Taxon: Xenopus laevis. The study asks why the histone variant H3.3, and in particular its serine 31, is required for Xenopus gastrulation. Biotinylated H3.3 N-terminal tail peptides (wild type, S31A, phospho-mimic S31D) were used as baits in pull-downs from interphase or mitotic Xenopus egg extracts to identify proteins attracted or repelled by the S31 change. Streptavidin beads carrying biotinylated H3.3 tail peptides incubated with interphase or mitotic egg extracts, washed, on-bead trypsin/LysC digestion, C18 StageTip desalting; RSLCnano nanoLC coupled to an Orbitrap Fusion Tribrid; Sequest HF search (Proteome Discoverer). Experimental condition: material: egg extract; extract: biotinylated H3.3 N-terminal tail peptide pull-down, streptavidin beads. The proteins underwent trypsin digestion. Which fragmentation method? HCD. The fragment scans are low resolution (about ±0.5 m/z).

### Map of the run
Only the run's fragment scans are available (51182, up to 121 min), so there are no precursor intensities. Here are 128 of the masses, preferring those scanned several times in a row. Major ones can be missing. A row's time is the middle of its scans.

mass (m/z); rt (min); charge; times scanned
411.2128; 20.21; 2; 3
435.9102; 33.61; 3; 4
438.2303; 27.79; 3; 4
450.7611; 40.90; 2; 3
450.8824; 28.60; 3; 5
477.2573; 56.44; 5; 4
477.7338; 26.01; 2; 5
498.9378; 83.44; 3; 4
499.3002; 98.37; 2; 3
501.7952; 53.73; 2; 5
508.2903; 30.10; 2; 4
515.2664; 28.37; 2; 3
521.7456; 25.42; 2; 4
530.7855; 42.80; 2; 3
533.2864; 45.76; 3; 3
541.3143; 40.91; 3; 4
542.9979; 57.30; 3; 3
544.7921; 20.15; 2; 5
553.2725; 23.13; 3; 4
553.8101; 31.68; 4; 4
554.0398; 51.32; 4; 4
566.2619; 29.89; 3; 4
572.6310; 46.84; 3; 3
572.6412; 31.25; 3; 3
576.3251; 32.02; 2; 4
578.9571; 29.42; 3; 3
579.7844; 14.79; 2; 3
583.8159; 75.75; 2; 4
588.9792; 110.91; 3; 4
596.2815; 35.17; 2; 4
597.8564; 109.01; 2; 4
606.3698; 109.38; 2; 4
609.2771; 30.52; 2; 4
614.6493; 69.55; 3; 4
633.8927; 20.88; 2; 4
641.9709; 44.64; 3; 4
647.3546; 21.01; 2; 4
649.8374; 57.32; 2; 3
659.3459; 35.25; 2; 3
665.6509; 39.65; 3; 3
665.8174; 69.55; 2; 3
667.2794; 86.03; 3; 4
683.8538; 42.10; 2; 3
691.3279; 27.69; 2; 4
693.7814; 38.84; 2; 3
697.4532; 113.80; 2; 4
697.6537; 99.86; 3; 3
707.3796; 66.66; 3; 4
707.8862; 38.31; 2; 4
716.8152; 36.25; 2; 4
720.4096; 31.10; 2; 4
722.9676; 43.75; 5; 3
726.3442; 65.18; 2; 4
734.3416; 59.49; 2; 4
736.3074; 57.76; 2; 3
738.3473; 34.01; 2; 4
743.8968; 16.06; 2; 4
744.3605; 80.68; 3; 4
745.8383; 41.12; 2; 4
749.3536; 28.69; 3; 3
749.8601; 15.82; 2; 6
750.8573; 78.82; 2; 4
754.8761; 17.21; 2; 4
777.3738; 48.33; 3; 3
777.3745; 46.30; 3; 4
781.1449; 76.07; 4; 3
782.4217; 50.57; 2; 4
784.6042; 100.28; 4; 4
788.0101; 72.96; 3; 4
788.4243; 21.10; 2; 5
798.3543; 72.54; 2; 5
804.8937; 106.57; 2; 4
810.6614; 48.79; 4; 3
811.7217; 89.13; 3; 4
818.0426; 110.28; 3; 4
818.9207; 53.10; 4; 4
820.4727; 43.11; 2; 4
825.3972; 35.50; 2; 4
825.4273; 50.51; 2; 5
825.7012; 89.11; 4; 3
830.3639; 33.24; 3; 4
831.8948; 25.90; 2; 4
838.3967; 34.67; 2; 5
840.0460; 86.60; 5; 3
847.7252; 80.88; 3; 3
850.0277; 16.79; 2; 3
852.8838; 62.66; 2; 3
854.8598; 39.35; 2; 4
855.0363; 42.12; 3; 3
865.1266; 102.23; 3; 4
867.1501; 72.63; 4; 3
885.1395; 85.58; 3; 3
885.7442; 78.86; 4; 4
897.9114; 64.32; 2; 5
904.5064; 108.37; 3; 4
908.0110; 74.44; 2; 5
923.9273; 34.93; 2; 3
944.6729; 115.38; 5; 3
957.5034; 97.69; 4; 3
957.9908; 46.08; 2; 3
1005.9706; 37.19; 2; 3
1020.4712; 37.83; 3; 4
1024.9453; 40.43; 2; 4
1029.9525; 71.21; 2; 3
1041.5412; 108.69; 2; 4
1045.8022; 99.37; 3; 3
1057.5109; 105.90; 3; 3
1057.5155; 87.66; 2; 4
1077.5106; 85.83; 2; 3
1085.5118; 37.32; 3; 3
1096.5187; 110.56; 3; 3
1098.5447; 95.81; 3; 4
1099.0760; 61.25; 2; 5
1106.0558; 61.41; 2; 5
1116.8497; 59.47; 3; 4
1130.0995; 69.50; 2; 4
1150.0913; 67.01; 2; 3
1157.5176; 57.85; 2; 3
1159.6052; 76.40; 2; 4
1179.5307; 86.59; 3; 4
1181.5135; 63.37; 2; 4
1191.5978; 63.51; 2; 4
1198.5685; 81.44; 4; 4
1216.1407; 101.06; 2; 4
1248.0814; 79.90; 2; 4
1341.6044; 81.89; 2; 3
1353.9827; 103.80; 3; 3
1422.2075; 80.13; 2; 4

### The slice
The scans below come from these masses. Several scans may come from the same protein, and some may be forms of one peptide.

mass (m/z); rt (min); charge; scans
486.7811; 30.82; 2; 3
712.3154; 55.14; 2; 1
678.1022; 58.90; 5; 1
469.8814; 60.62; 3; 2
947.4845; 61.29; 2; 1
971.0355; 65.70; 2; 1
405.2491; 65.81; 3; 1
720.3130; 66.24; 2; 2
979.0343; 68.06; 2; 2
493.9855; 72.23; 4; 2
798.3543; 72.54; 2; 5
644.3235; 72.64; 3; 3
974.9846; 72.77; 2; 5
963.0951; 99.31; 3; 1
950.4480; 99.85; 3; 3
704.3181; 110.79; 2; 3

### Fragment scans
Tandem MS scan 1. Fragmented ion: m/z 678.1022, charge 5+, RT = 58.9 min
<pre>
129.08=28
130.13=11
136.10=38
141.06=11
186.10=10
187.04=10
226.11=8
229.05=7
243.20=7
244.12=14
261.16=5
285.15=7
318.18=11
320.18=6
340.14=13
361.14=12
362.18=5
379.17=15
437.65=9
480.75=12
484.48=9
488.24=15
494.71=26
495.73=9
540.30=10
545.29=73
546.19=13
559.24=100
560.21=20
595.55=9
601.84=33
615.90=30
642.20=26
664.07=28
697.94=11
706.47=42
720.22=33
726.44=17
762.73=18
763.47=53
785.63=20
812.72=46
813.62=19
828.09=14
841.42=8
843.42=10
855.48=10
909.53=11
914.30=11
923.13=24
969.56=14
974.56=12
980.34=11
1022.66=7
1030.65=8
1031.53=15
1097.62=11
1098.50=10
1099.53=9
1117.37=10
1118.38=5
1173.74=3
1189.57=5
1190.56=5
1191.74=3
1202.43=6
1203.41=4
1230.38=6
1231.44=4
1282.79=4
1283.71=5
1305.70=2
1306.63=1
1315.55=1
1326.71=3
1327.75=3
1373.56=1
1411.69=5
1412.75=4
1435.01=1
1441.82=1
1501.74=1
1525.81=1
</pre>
What each peak is: 129.08 [y1-18]; 136.10 [imm Y]; 243.20 [y2-18]; 244.12 [y2-17]; 261.16 [y2]; 318.18 [y3]; 488.24 [y5]; 494.71 [b9^2+]; 559.24 [b10^2+]; 595.55 [y11^2+]; 615.90 [b11^2+]; 664.07 [y12^2+]; 706.47 [y7]; 785.63 [b15^2+]; 828.09 [y15^2+]; 843.42 [y8]; 909.53 [y16^2+]; 914.30 [y9]; 974.56 [b18^2+]; 1030.65 [y19^2+]; 1117.37 [b10]; 1118.38 [b10 isotope]; 1189.57 [y11]; 1202.43 [a11]; 1230.38 [b11]; 1231.44 [b11 isotope]; 1326.71 [y12]; 1327.75 [y12 isotope]
Candidate sequences:
1. SGNADVYENEIPGGQYTNLHFQAHSMGLGNK and a calcium ion in place of two protons (+37.947 Da), position not fixed by the fragments [0.90]
Source protein: Pyruvate carboxylase (LOC108715122, A0A1L8GCZ4)

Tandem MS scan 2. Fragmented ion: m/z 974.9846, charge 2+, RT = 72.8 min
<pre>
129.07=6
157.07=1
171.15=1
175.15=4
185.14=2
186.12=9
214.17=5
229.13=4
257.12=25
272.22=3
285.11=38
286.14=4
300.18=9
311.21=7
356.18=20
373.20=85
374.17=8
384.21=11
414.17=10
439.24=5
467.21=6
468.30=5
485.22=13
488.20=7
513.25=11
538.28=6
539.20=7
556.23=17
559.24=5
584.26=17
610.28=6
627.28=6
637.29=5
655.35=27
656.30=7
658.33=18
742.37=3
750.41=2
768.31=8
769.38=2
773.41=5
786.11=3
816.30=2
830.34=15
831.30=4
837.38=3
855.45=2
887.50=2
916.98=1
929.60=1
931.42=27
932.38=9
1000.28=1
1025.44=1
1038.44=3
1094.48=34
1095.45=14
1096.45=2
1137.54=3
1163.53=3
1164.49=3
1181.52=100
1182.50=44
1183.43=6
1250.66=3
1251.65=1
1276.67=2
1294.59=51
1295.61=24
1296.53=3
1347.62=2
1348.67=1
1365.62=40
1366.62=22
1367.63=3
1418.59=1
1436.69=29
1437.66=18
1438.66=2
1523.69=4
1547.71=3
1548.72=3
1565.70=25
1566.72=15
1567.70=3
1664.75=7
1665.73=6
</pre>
What each peak is: 129.07 [b2]; 157.07 [y1-18]; 175.15 [y1]; 186.12 [b3]; 257.12 [a4]; 285.11 [b4]; 356.18 [a5 or y3-17]; 373.20 [y3]; 374.17 [y3 isotope]; 384.21 [b5]; 485.22 [a6]; 488.20 [y4]; 513.25 [b6]; 556.23 [a7]; 559.24 [y5]; 584.26 [b7]; 627.28 [a8]; 637.29 [b8-18]; 655.35 [b8]; 656.30 [b8 isotope]; 658.33 [y6]; 750.41 [b9-18]; 768.31 [b9]; 769.38 [b9 isotope]; 773.41 [y7]; 830.34 [y8]; 831.30 [y8 isotope]; 837.38 [b10-18]; 855.45 [b10]; 931.42 [y9]; 932.38 [y9 isotope]; 1094.48 [y10]; 1095.45 [y10 isotope]; 1163.53 [y11-18]; 1181.52 [y11]; 1182.50 [y11 isotope]; 1276.67 [y12-18]; 1294.59 [y12]; 1295.61 [y12 isotope]; 1347.62 [y13-18]; 1365.62 [y13]; 1366.62 [y13 isotope]; 1436.69 [y14]; 1437.66 [y14 isotope]; 1547.71 [y15-18]; 1565.70 [y15]; 1566.72 [y15 isotope]; 1664.75 [y16]; 1665.73 [y16 isotope]
Candidate sequences:
1. AGGVVEAAISYTGDVADPTR [0.99]
Source protein: Pyruvate carboxylase (LOC108715122, A0A1L8GCZ4)

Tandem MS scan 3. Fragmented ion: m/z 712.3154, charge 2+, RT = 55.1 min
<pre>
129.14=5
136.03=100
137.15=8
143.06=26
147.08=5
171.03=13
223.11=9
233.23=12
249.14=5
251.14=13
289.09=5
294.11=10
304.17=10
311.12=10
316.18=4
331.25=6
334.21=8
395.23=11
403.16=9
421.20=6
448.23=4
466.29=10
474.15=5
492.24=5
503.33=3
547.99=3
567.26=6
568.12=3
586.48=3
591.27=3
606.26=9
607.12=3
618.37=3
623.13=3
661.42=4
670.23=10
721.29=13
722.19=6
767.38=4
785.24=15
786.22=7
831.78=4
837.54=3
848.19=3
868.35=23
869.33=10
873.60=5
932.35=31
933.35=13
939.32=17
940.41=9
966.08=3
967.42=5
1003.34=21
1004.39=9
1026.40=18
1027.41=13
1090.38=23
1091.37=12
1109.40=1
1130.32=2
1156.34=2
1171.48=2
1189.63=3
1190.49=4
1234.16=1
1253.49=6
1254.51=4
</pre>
What each peak is: 129.14 [y1-18]; 136.03 [imm Y]; 143.06 [a2]; 147.08 [y1]; 171.03 [b2]; 294.11 [y2]; 316.18 [b3-18]; 334.21 [b3]; 395.23 [y3]; 403.16 [b4-18]; 421.20 [b4]; 448.23 [y4-18]; 466.29 [y4]; 474.15 [b5-18]; 492.24 [b5]; 567.26 [y5]; 568.12 [y5 isotope]; 670.23 [y6]; 767.38 [y7-18]; 785.24 [y7]; 786.22 [y7 isotope]; 932.35 [y8]; 933.35 [y8 isotope]; 1003.34 [y9]; 1004.39 [y9 isotope]; 1090.38 [y10]; 1091.37 [y10 isotope]; 1130.32 [b11]; 1253.49 [y11]; 1254.51 [y11 isotope]
Candidate sequences:
1. GLYSAFDCTATM(+15.99)K [0.99]
Source protein: Pyruvate carboxylase (LOC108715122, A0A1L8GCZ4)

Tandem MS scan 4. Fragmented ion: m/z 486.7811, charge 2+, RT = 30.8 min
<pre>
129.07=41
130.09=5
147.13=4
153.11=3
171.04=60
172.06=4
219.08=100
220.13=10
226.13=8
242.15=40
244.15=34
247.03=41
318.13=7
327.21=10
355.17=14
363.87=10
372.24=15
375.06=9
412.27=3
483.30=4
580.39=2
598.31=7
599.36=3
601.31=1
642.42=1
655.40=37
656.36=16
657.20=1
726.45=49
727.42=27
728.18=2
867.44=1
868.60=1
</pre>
What each peak is: 129.07 [y1-18]; 147.13 [y1]; 219.08 [a2]; 226.13 [y2-18]; 244.15 [y2]; 247.03 [b2]; 318.13 [b3]; 355.17 [y3-17]; 363.87 [y7^2+]; 372.24 [y3]; 375.06 [b4]; 580.39 [y5-18]; 598.31 [y5]; 599.36 [y5 isotope]; 601.31 [b6]; 655.40 [y6]; 656.36 [y6 isotope]; 726.45 [y7]; 727.42 [y7 isotope]
Candidate sequences:
1. DMAGLLKPK [0.99]
Source protein: Pyruvate carboxylase (LOC108715122, A0A1L8GCZ4)

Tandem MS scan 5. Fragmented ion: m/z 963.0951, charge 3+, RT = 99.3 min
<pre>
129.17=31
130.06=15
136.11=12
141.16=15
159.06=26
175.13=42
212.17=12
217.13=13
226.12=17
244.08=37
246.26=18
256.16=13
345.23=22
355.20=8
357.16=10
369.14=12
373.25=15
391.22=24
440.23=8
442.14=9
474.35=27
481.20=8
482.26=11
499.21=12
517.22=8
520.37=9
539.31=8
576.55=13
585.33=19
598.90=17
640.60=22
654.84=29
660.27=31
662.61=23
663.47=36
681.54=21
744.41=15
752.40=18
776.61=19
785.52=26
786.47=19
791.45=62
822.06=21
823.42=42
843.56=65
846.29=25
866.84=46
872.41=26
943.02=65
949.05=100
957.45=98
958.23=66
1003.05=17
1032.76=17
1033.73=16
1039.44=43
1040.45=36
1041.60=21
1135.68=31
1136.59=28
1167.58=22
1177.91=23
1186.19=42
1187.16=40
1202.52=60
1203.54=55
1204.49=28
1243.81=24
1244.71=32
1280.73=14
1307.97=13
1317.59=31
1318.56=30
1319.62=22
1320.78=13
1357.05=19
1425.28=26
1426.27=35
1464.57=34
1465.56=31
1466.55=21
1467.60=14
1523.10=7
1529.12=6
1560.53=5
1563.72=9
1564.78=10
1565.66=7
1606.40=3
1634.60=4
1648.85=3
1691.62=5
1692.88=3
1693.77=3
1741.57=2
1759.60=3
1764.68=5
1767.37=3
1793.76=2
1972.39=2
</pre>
What each peak is: 136.11 [imm Y]; 175.13 [y1]; 246.26 [y2]; 256.16 [b3-18]; 345.23 [y3]; 474.35 [y4]; 499.21 [b5-18]; 517.22 [b5]; 520.37 [y8^2+]; 598.90 [b11^2+]; 660.27 [y5]; 662.61 [b12^2+]; 791.45 [y19^3+]; 823.42 [y6]; 843.56 [b15^2+]; 846.29 [y13^2+]; 872.41 [y21^3+]; 957.45 [p-18^3+]; 1032.76 [b18^2+]; 1039.44 [y8]; 1135.68 [y18^2+]; 1186.19 [y19^2+]; 1202.52 [y9]; 1203.54 [y9 isotope]; 1243.81 [y20^2+]; 1307.97 [y21^2+]; 1317.59 [y10]; 1318.56 [y10 isotope]; 1357.05 [b23^2+]; 1464.57 [y11]; 1465.56 [y11 isotope]; 1563.72 [y12]; 1564.78 [y12 isotope]
Candidate sequences:
1. GTDQDTGIQLEKVFDYSEYWEVAR plus a calcium ion in place of two protons (+37.947 Da), site not determined [0.90]
Source protein: Pyruvate carboxylase (LOC108715122, A0A1L8GCZ4)

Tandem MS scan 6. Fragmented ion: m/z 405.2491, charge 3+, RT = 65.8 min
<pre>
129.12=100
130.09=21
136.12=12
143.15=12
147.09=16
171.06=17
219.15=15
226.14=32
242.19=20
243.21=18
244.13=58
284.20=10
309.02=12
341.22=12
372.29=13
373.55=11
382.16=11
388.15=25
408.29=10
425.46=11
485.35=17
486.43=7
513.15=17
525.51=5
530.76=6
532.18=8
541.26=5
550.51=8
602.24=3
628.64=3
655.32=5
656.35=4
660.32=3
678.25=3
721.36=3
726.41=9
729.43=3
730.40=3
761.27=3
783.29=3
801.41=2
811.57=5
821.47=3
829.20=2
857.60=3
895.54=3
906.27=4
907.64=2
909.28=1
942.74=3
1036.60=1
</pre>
Relative to scan 4, the neutral mass is about 241.18 Da heavier. Shared peaks include scan 4's y1, y2, y3, y6 and y7.
What each peak is: 129.12 [y1-18]; 147.09 [y1]; 219.15 [y6^3+]; 226.14 [y2-18]; 242.19 [b2]; 244.13 [y2]; 309.02 [b6^2+]; 372.29 [y3]; 485.35 [y4]; 486.43 [y4 isotope]; 541.26 [b5-18]; 655.32 [y6]; 726.41 [y7]; 729.43 [b7]; 857.60 [y8]
Candidate sequences:
1. IKDMAGLLKPK [0.99]
Source protein: Pyruvate carboxylase (LOC108715122, A0A1L8GCZ4)

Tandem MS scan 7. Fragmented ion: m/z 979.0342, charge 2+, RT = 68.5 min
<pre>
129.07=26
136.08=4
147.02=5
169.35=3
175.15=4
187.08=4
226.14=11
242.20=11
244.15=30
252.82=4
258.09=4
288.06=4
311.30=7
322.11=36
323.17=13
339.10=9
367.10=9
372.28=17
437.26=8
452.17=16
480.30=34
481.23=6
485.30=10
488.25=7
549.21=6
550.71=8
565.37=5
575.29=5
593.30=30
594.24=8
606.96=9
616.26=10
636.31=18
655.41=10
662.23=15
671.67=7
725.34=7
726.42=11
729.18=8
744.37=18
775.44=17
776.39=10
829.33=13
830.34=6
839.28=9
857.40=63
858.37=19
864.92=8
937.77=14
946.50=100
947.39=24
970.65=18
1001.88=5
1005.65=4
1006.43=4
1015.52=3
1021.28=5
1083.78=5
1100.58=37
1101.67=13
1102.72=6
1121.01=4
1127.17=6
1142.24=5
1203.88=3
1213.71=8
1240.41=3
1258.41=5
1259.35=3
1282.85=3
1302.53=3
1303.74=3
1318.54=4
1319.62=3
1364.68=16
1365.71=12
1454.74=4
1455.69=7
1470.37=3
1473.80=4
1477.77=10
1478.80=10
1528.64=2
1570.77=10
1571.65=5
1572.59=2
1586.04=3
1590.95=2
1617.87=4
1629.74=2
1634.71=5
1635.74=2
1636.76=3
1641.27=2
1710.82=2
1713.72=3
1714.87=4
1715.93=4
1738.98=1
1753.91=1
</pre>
Compared with scan 6, this peptide measures about 743.33 Da heavier. Recurring here: that scan's y1, y2, y3, y4, y6 and y7.
What each peak is: 129.07 [b2]; 147.02 [y1]; 226.14 [y2-18]; 244.15 [y2]; 339.10 [a4]; 367.10 [b4]; 372.28 [y3]; 452.17 [a5]; 480.30 [b5]; 481.23 [b5 isotope]; 485.30 [y4]; 550.71 [b10^2+ or y10^2+]; 565.37 [a6]; 575.29 [b6-18]; 593.30 [b6]; 594.24 [b6 isotope]; 616.26 [b11^2+]; 655.41 [y6]; 726.42 [y7]; 744.37 [b7]; 829.33 [a8]; 839.28 [b8-18]; 857.40 [b8]; 858.37 [b8 isotope]; 1100.58 [y10]; 1101.67 [y10 isotope]; 1213.71 [y11]; 1302.53 [b12]; 1364.68 [y12]; 1365.71 [y12 isotope]; 1454.74 [b14-18]; 1455.69 [b14-17]; 1477.77 [y13]; 1478.80 [y13 isotope]; 1590.95 [y14]; 1710.82 [y15-17]
Candidate sequences:
1. AGTHILC(+47.98)IKDMAGLLKPK [0.90]
Source protein: Pyruvate carboxylase (LOC108715122, A0A1L8GCZ4)

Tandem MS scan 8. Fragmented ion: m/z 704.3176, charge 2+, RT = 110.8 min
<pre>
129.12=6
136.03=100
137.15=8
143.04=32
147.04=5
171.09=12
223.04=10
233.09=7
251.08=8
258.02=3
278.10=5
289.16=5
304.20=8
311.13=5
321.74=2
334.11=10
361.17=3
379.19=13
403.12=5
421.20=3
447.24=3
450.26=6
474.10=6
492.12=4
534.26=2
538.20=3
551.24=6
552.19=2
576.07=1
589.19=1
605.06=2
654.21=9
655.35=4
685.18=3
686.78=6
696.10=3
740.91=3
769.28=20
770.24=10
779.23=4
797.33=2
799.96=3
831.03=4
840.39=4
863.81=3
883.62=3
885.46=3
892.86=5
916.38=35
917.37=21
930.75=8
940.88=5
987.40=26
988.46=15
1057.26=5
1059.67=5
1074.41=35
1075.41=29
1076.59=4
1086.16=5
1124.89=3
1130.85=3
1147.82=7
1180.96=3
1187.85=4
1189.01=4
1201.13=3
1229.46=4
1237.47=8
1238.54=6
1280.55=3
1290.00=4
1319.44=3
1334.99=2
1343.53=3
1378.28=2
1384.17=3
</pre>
Relative to scan 3, the neutral mass is about 16.00 Da lighter. The peaks in common include that scan's b2, b3, b4, b5 and y1. Moved by the same mass: scan 3's y2 to 278.10, y3 to 379.19, y4 to 450.26, y5 to 551.24, y6 to 654.21.
What each peak is: 129.12 [y1-18]; 136.03 [imm Y]; 143.04 [a2]; 147.04 [y1]; 171.09 [b2]; 278.10 [y2]; 334.11 [b3]; 361.17 [y3-18]; 379.19 [y3]; 403.12 [b4-18]; 421.20 [b4]; 450.26 [y4]; 474.10 [b5-18]; 492.12 [b5]; 534.26 [y5-17]; 551.24 [y5]; 552.19 [y5 isotope]; 654.21 [y6]; 655.35 [y6 isotope]; 769.28 [y7]; 770.24 [y7 isotope]; 916.38 [y8]; 917.37 [y8 isotope]; 987.40 [y9]; 988.46 [y9 isotope]; 1074.41 [y10]; 1075.41 [y10 isotope]; 1237.47 [y11]; 1238.54 [y11 isotope]
Candidate sequences:
1. GLYSAFDCTATMK [0.99]
Source protein: Pyruvate carboxylase (LOC108715122, A0A1L8GCZ4)

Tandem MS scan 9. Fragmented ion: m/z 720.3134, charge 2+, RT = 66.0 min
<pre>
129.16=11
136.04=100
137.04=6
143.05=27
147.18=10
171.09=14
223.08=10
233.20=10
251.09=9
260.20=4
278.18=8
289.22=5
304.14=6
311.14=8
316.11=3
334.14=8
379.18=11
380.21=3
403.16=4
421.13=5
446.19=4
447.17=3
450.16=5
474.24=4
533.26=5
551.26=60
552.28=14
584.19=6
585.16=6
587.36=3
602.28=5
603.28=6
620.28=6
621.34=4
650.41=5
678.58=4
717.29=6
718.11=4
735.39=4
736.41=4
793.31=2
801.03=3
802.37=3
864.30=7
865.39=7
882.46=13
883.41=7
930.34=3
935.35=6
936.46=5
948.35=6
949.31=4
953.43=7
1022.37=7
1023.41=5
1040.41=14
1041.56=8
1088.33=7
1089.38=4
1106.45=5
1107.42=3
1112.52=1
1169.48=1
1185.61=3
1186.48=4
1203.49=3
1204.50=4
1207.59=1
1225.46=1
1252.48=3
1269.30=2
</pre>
Compared with scan 8, the neutral mass is about 31.99 Da heavier. Shared peaks include scan 8's b2, b3, b4, y1, y2, y3, y4 and y5. Moved by the same mass: scan 8's y8 to 948.35, y10 to 1106.45.
What each peak is: 129.16 [y1-18]; 136.04 [imm Y]; 143.05 [a2]; 147.18 [y1]; 171.09 [b2]; 260.20 [y2-18]; 278.18 [y2]; 316.11 [b3-18]; 334.14 [b3]; 379.18 [y3]; 380.21 [y3 isotope]; 403.16 [b4-18]; 421.13 [b4]; 450.16 [y4]; 474.24 [b5-18]; 533.26 [y5-18]; 551.26 [y5]; 552.28 [y5 isotope]; 930.34 [y8-18]; 948.35 [y8]; 949.31 [y8 isotope]; 1088.33 [y10-18]; 1106.45 [y10]; 1107.42 [y10 isotope]; 1252.48 [y11-17]
Candidate sequences:
1. GLYSAFDC(+31.99)TATMK [0.90]
Source protein: Pyruvate carboxylase (LOC108715122, A0A1L8GCZ4)

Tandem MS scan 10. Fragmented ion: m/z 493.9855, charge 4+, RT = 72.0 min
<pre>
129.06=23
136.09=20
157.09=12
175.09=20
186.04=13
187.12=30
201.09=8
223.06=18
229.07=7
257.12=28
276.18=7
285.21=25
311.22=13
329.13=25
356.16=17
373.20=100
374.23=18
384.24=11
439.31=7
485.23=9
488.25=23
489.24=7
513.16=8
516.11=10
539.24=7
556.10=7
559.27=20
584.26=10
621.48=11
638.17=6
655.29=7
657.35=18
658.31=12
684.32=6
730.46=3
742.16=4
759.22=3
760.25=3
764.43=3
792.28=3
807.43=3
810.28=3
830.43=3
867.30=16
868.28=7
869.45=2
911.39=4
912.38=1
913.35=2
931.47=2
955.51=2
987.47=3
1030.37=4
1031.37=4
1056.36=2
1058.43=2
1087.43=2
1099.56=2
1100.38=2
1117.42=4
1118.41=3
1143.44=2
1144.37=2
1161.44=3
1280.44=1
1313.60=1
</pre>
What each peak is: no assignments
Candidate sequences: not identified

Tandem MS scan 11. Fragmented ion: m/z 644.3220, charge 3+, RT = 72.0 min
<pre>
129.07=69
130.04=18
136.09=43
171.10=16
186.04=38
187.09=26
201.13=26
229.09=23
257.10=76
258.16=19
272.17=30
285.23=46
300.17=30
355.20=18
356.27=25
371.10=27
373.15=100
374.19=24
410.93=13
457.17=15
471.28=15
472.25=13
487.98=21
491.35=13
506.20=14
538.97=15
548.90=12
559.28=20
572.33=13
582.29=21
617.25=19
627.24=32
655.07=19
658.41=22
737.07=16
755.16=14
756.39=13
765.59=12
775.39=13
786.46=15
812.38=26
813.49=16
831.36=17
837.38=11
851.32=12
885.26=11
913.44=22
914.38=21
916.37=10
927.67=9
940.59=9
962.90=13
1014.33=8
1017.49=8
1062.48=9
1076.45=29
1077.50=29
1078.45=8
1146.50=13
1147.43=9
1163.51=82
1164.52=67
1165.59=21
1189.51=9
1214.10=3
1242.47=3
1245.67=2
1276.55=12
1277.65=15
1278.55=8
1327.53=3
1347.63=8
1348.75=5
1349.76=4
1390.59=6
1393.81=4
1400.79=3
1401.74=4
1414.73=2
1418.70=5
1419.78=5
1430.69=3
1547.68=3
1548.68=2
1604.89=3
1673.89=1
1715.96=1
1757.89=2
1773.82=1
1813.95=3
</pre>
Compared with scan 2, this peptide measures about 18.01 Da lighter. Recurring here: scan 2's b2, b3, b4, y3, y5 and y6. Moved by the same mass: scan 2's y8 to 812.38, y9 to 913.44, y10 to 1076.45, y11 to 1163.51, y12 to 1276.55.
What each peak is: 129.07 [b2]; 136.09 [imm Y]; 186.04 [b3]; 257.10 [a4 or b6^2+]; 285.23 [b4]; 355.20 [y3-18]; 356.27 [y3-17 or a5]; 373.15 [y3]; 374.19 [y3 isotope]; 457.17 [y9^2+]; 471.28 [y4-17]; 538.97 [y10^2+]; 559.28 [y5]; 582.29 [y11^2+]; 658.41 [y6]; 765.59 [y15-18^2+]; 812.38 [y8]; 813.49 [y8 isotope]; 837.38 [b10-18]; 913.44 [y9]; 1076.45 [y10]; 1146.50 [y11-17]; 1147.43 [y11-17 isotope]; 1163.51 [y11]; 1164.52 [y11 isotope]; 1276.55 [y12]; 1347.63 [y13]; 1348.75 [y13 isotope]; 1400.79 [y14-18]; 1401.74 [y14-17]; 1418.70 [y14]; 1419.78 [y14 isotope]; 1547.68 [y15]; 1548.68 [y15 isotope]
Candidate sequences:
1. AGGVVEAAISYTGD(-18.01)VADPTR [0.85]
Source protein: Pyruvate carboxylase (LOC108715122, A0A1L8GCZ4)

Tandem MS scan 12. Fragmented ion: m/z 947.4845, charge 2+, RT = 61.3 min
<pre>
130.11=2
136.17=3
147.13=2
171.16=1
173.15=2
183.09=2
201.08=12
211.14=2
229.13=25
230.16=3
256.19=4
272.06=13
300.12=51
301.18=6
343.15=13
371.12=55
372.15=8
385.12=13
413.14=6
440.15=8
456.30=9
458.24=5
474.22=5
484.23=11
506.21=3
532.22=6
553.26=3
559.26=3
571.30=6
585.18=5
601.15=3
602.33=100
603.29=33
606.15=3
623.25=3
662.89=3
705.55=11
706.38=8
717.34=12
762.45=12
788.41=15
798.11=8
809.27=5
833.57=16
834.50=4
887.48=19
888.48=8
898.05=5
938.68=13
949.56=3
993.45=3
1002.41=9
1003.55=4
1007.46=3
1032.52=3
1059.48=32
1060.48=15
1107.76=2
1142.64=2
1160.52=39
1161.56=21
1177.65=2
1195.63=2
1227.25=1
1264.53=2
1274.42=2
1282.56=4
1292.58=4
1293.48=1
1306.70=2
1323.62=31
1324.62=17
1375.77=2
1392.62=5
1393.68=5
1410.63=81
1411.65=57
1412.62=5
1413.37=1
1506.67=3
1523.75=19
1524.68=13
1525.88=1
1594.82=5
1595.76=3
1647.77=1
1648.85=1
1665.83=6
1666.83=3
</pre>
What each peak is: 136.17 [imm Y]; 147.13 [y1]; 201.08 [a2]; 211.14 [b2-18]; 229.13 [b2]; 272.06 [a3]; 300.12 [b3]; 343.15 [a4]; 371.12 [b4]; 372.15 [b4 isotope]; 456.30 [a5]; 484.23 [b5]; 553.26 [b6-18]; 571.30 [b6]; 602.33 [y5]; 603.29 [y5 isotope]; 717.34 [y6]; 762.45 [y14^2+]; 788.41 [y7]; 798.11 [y15^2+]; 833.57 [y16^2+]; 887.48 [y8]; 888.48 [y8 isotope]; 898.05 [y17^2+]; 938.68 [p-18^2+]; 1002.41 [y9]; 1003.55 [y9 isotope]; 1007.46 [b10]; 1059.48 [y10]; 1060.48 [y10 isotope]; 1142.64 [y11-18]; 1160.52 [y11]; 1161.56 [y11 isotope]; 1264.53 [a13]; 1274.42 [b13-18]; 1292.58 [b13]; 1293.48 [b13 isotope]; 1323.62 [y12]; 1324.62 [y12 isotope]; 1392.62 [y13-18]; 1410.63 [y13]; 1411.65 [y13 isotope]; 1506.67 [y14-17]; 1523.75 [y14]; 1524.68 [y14 isotope]; 1594.82 [y15]; 1595.76 [y15 isotope]; 1647.77 [y16-18]; 1665.83 [y16]; 1666.83 [y16 isotope]
Candidate sequences:
1. VEAAISYTGDVADPTRTK [0.99]
Source protein: Pyruvate carboxylase (LOC108715122, A0A1L8GCZ4)

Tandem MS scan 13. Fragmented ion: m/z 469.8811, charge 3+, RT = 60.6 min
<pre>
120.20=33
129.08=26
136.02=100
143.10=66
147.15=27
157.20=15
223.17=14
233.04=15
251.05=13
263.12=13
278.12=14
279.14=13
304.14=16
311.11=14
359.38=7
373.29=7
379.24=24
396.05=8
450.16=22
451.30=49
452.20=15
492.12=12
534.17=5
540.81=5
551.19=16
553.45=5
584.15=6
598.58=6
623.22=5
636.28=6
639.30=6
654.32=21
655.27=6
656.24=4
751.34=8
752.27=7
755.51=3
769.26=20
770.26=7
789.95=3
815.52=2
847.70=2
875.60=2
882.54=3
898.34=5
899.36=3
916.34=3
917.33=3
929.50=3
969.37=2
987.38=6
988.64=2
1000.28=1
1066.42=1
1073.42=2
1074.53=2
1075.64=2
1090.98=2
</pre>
Same neutral mass as scan 8, at another charge, but 50 min earlier. Recurring here: scan 8's y2, y3, y4, y5, y6, y7, y8 and y9.
What each peak is: 120.20 [imm F]; 129.08 [y1-18]; 136.02 [imm Y]; 143.10 [a2]; 147.15 [y1]; 278.12 [y2]; 311.11 [b6-18^2+]; 379.24 [y3]; 450.16 [y4]; 492.12 [b5]; 534.17 [y5-17]; 551.19 [y5]; 636.28 [y6-18]; 639.30 [b6]; 654.32 [y6]; 655.27 [y6 isotope]; 751.34 [y7-18]; 769.26 [y7]; 770.26 [y7 isotope]; 898.34 [y8-18]; 916.34 [y8]; 987.38 [y9]
Candidate sequences:
1. GLYSAFDCTATMK [0.99]
Source protein: Pyruvate carboxylase (LOC108715122, A0A1L8GCZ4)

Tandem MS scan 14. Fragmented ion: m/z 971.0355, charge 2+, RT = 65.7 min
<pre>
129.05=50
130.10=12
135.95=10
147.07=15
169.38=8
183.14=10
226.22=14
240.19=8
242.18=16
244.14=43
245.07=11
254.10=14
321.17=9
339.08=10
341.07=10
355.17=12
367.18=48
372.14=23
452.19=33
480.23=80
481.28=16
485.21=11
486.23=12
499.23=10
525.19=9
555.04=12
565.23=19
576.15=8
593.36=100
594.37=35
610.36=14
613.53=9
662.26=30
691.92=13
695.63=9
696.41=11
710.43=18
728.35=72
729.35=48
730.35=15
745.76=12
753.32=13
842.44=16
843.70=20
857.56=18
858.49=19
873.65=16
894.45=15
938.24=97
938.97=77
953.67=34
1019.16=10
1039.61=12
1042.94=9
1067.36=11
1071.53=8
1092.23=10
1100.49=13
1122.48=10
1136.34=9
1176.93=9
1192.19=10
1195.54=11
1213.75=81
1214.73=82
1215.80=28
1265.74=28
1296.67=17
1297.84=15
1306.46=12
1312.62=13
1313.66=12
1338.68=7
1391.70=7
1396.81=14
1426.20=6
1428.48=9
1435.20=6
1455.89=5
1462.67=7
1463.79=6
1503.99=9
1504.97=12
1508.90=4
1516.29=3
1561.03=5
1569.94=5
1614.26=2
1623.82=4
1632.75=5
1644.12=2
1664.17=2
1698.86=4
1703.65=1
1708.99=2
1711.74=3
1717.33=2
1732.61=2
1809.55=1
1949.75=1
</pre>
Relative to scan 7, this peptide measures about 16.00 Da lighter. Shared peaks include scan 7's b2, b4, b5, b6, y1, y2, y3 and y11. Moved by the same mass: that scan's b7 to 728.35.
What each peak is: 129.05 [b2]; 147.07 [y1]; 226.22 [y2-18]; 244.14 [y2]; 367.18 [b4]; 372.14 [y3]; 452.19 [a5]; 480.23 [b5]; 481.28 [b5 isotope]; 485.21 [y4 or b9^2+]; 593.36 [b6]; 594.37 [b6 isotope]; 710.43 [b7-18]; 728.35 [b7]; 857.56 [y8]; 1213.75 [y11]; 1569.94 [b15]
Candidate sequences:
1. AGTHILC(+31.99)IKDMAGLLKPK [0.90]
Source protein: Pyruvate carboxylase (LOC108715122, A0A1L8GCZ4)

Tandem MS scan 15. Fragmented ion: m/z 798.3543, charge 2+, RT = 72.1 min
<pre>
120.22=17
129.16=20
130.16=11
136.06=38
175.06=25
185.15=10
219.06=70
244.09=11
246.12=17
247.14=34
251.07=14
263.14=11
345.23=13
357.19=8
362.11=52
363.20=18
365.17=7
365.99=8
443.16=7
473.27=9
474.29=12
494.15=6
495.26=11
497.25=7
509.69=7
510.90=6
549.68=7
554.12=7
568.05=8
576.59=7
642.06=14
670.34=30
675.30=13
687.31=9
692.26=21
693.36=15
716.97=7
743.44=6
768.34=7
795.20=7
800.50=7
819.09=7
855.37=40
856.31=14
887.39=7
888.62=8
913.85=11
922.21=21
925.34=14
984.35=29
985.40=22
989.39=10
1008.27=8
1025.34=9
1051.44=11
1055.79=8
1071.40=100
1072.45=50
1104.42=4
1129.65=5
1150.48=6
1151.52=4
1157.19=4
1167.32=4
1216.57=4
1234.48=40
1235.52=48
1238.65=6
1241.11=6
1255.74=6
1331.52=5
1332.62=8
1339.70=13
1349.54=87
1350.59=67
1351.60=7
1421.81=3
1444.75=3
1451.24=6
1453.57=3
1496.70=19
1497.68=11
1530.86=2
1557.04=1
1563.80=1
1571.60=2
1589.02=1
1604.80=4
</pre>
Against scan 5, the neutral mass is about 1291.57 Da lighter. The peaks in common include that scan's y1, y2, y3 and y4.
What each peak is: 120.22 [imm F]; 136.06 [imm Y]; 175.06 [y1]; 219.06 [a2]; 246.12 [y2]; 247.14 [b2]; 345.23 [y3]; 362.11 [b3]; 363.20 [b3 isotope]; 474.29 [y4]; 497.25 [a4]; 675.30 [y5-17 or y10^2+]; 692.26 [y5]; 855.37 [y6]; 856.31 [y6 isotope]; 984.35 [y7]; 985.40 [y7 isotope]; 1071.40 [y8]; 1072.45 [y8 isotope]; 1104.42 [b8-18]; 1216.57 [y9-18]; 1234.48 [y9]; 1331.52 [y10-18]; 1349.54 [y10]; 1496.70 [y11]; 1497.68 [y11 isotope]
Candidate sequences:
1. VFDYSEYW(+31.99)EVAR [0.90]
Source protein: Pyruvate carboxylase (LOC108715122, A0A1L8GCZ4)

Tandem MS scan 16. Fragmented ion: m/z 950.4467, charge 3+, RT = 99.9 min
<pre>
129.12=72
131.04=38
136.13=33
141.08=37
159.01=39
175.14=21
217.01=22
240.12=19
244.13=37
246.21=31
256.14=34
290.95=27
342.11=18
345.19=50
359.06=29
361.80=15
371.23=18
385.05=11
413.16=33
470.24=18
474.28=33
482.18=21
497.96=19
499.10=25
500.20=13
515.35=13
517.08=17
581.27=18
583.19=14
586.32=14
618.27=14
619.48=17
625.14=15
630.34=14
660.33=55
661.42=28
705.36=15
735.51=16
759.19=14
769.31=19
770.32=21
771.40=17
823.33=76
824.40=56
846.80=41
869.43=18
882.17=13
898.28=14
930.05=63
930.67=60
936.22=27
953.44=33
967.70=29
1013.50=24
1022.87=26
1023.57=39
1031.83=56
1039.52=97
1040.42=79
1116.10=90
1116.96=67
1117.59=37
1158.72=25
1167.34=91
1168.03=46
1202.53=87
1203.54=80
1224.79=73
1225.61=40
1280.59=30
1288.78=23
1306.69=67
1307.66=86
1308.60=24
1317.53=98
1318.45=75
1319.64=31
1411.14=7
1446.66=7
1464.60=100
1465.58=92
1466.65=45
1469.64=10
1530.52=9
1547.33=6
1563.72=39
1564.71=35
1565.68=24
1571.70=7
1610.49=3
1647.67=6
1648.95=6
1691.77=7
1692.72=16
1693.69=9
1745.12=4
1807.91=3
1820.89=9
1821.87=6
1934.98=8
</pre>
Compared with scan 5, the neutral mass is about 37.95 Da lighter. Recurring here: that scan's y4, y5, y6, y8, y9, y10, y11 and y12. Moved by the same mass, divided by the ion's charge: that scan's y19^2+ to 1167.34, y20^2+ to 1224.79, y21^2+ to 1288.78.
What each peak is: 131.04 [a2]; 136.13 [imm Y]; 141.08 [b2-18]; 175.14 [y1]; 246.21 [y2]; 345.19 [y3]; 385.05 [b4-17]; 474.28 [y4]; 499.10 [b5-18]; 515.35 [b10^2+]; 517.08 [b5]; 618.27 [b6]; 660.33 [y5]; 661.42 [y5 isotope]; 770.32 [b8-18]; 823.33 [y6]; 846.80 [y13^2+]; 967.70 [y15^2+]; 1031.83 [y16^2+]; 1039.52 [y8]; 1040.42 [y8 isotope]; 1167.34 [y19^2+]; 1202.53 [y9]; 1203.54 [y9 isotope]; 1224.79 [y20^2+]; 1288.78 [y21^2+]; 1317.53 [y10]; 1318.45 [y10 isotope]; 1446.66 [y11-18]; 1464.60 [y11]; 1465.58 [y11 isotope]; 1563.72 [y12]; 1564.71 [y12 isotope]; 1647.67 [b15]; 1691.77 [y13]; 1820.89 [y14]; 1821.87 [y14 isotope]
Candidate sequences:
1. GTDQDTGIQLEKVFDYSEYWEVAR [0.99]
Source protein: Pyruvate carboxylase (LOC108715122, A0A1L8GCZ4)

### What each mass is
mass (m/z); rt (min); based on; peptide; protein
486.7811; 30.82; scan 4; DMAGLLKPK; Pyruvate carboxylase (A0A1L8GCZ4)
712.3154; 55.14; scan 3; GLYSAFDCTATM(+15.99)K; Pyruvate carboxylase (A0A1L8GCZ4)
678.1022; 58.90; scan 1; SGNADVYENEIPGGQYTNLHFQAHSMGLGNK + a calcium ion in place of two protons (+37.947 Da) (site open); Pyruvate carboxylase (A0A1L8GCZ4)
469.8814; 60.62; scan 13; GLYSAFDCTATMK; Pyruvate carboxylase (A0A1L8GCZ4)
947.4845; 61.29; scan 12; VEAAISYTGDVADPTRTK; Pyruvate carboxylase (A0A1L8GCZ4)
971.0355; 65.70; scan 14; AGTHILC(+31.99)IKDMAGLLKPK; Pyruvate carboxylase (A0A1L8GCZ4)
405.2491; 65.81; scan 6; IKDMAGLLKPK; Pyruvate carboxylase (A0A1L8GCZ4)
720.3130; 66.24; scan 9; GLYSAFDC(+31.99)TATMK; Pyruvate carboxylase (A0A1L8GCZ4)
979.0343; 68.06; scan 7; AGTHILC(+47.98)IKDMAGLLKPK; Pyruvate carboxylase (A0A1L8GCZ4)
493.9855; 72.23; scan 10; unknown; -
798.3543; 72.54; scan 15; VFDYSEYW(+31.99)EVAR; Pyruvate carboxylase (A0A1L8GCZ4)
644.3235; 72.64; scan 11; AGGVVEAAISYTGD(-18.01)VADPTR; Pyruvate carboxylase (A0A1L8GCZ4)
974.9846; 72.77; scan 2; AGGVVEAAISYTGDVADPTR; Pyruvate carboxylase (A0A1L8GCZ4)
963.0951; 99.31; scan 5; GTDQDTGIQLEKVFDYSEYWEVAR with a calcium ion in place of two protons (+37.947 Da); the site is not settled; Pyruvate carboxylase (A0A1L8GCZ4)
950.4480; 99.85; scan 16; GTDQDTGIQLEKVFDYSEYWEVAR; Pyruvate carboxylase (A0A1L8GCZ4)
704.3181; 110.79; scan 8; GLYSAFDCTATMK; Pyruvate carboxylase (A0A1L8GCZ4)

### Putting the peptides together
- Scans 1, 2, 3, 4, 5, 6, 7, 8, 9, 11, 12, 13, 14, 15 and 16: 9 peptides of Pyruvate carboxylase (LOC108715122, A0A1L8GCZ4). These scans cover residues 696-717, 733-750 and 819-886 of its 1177 residues.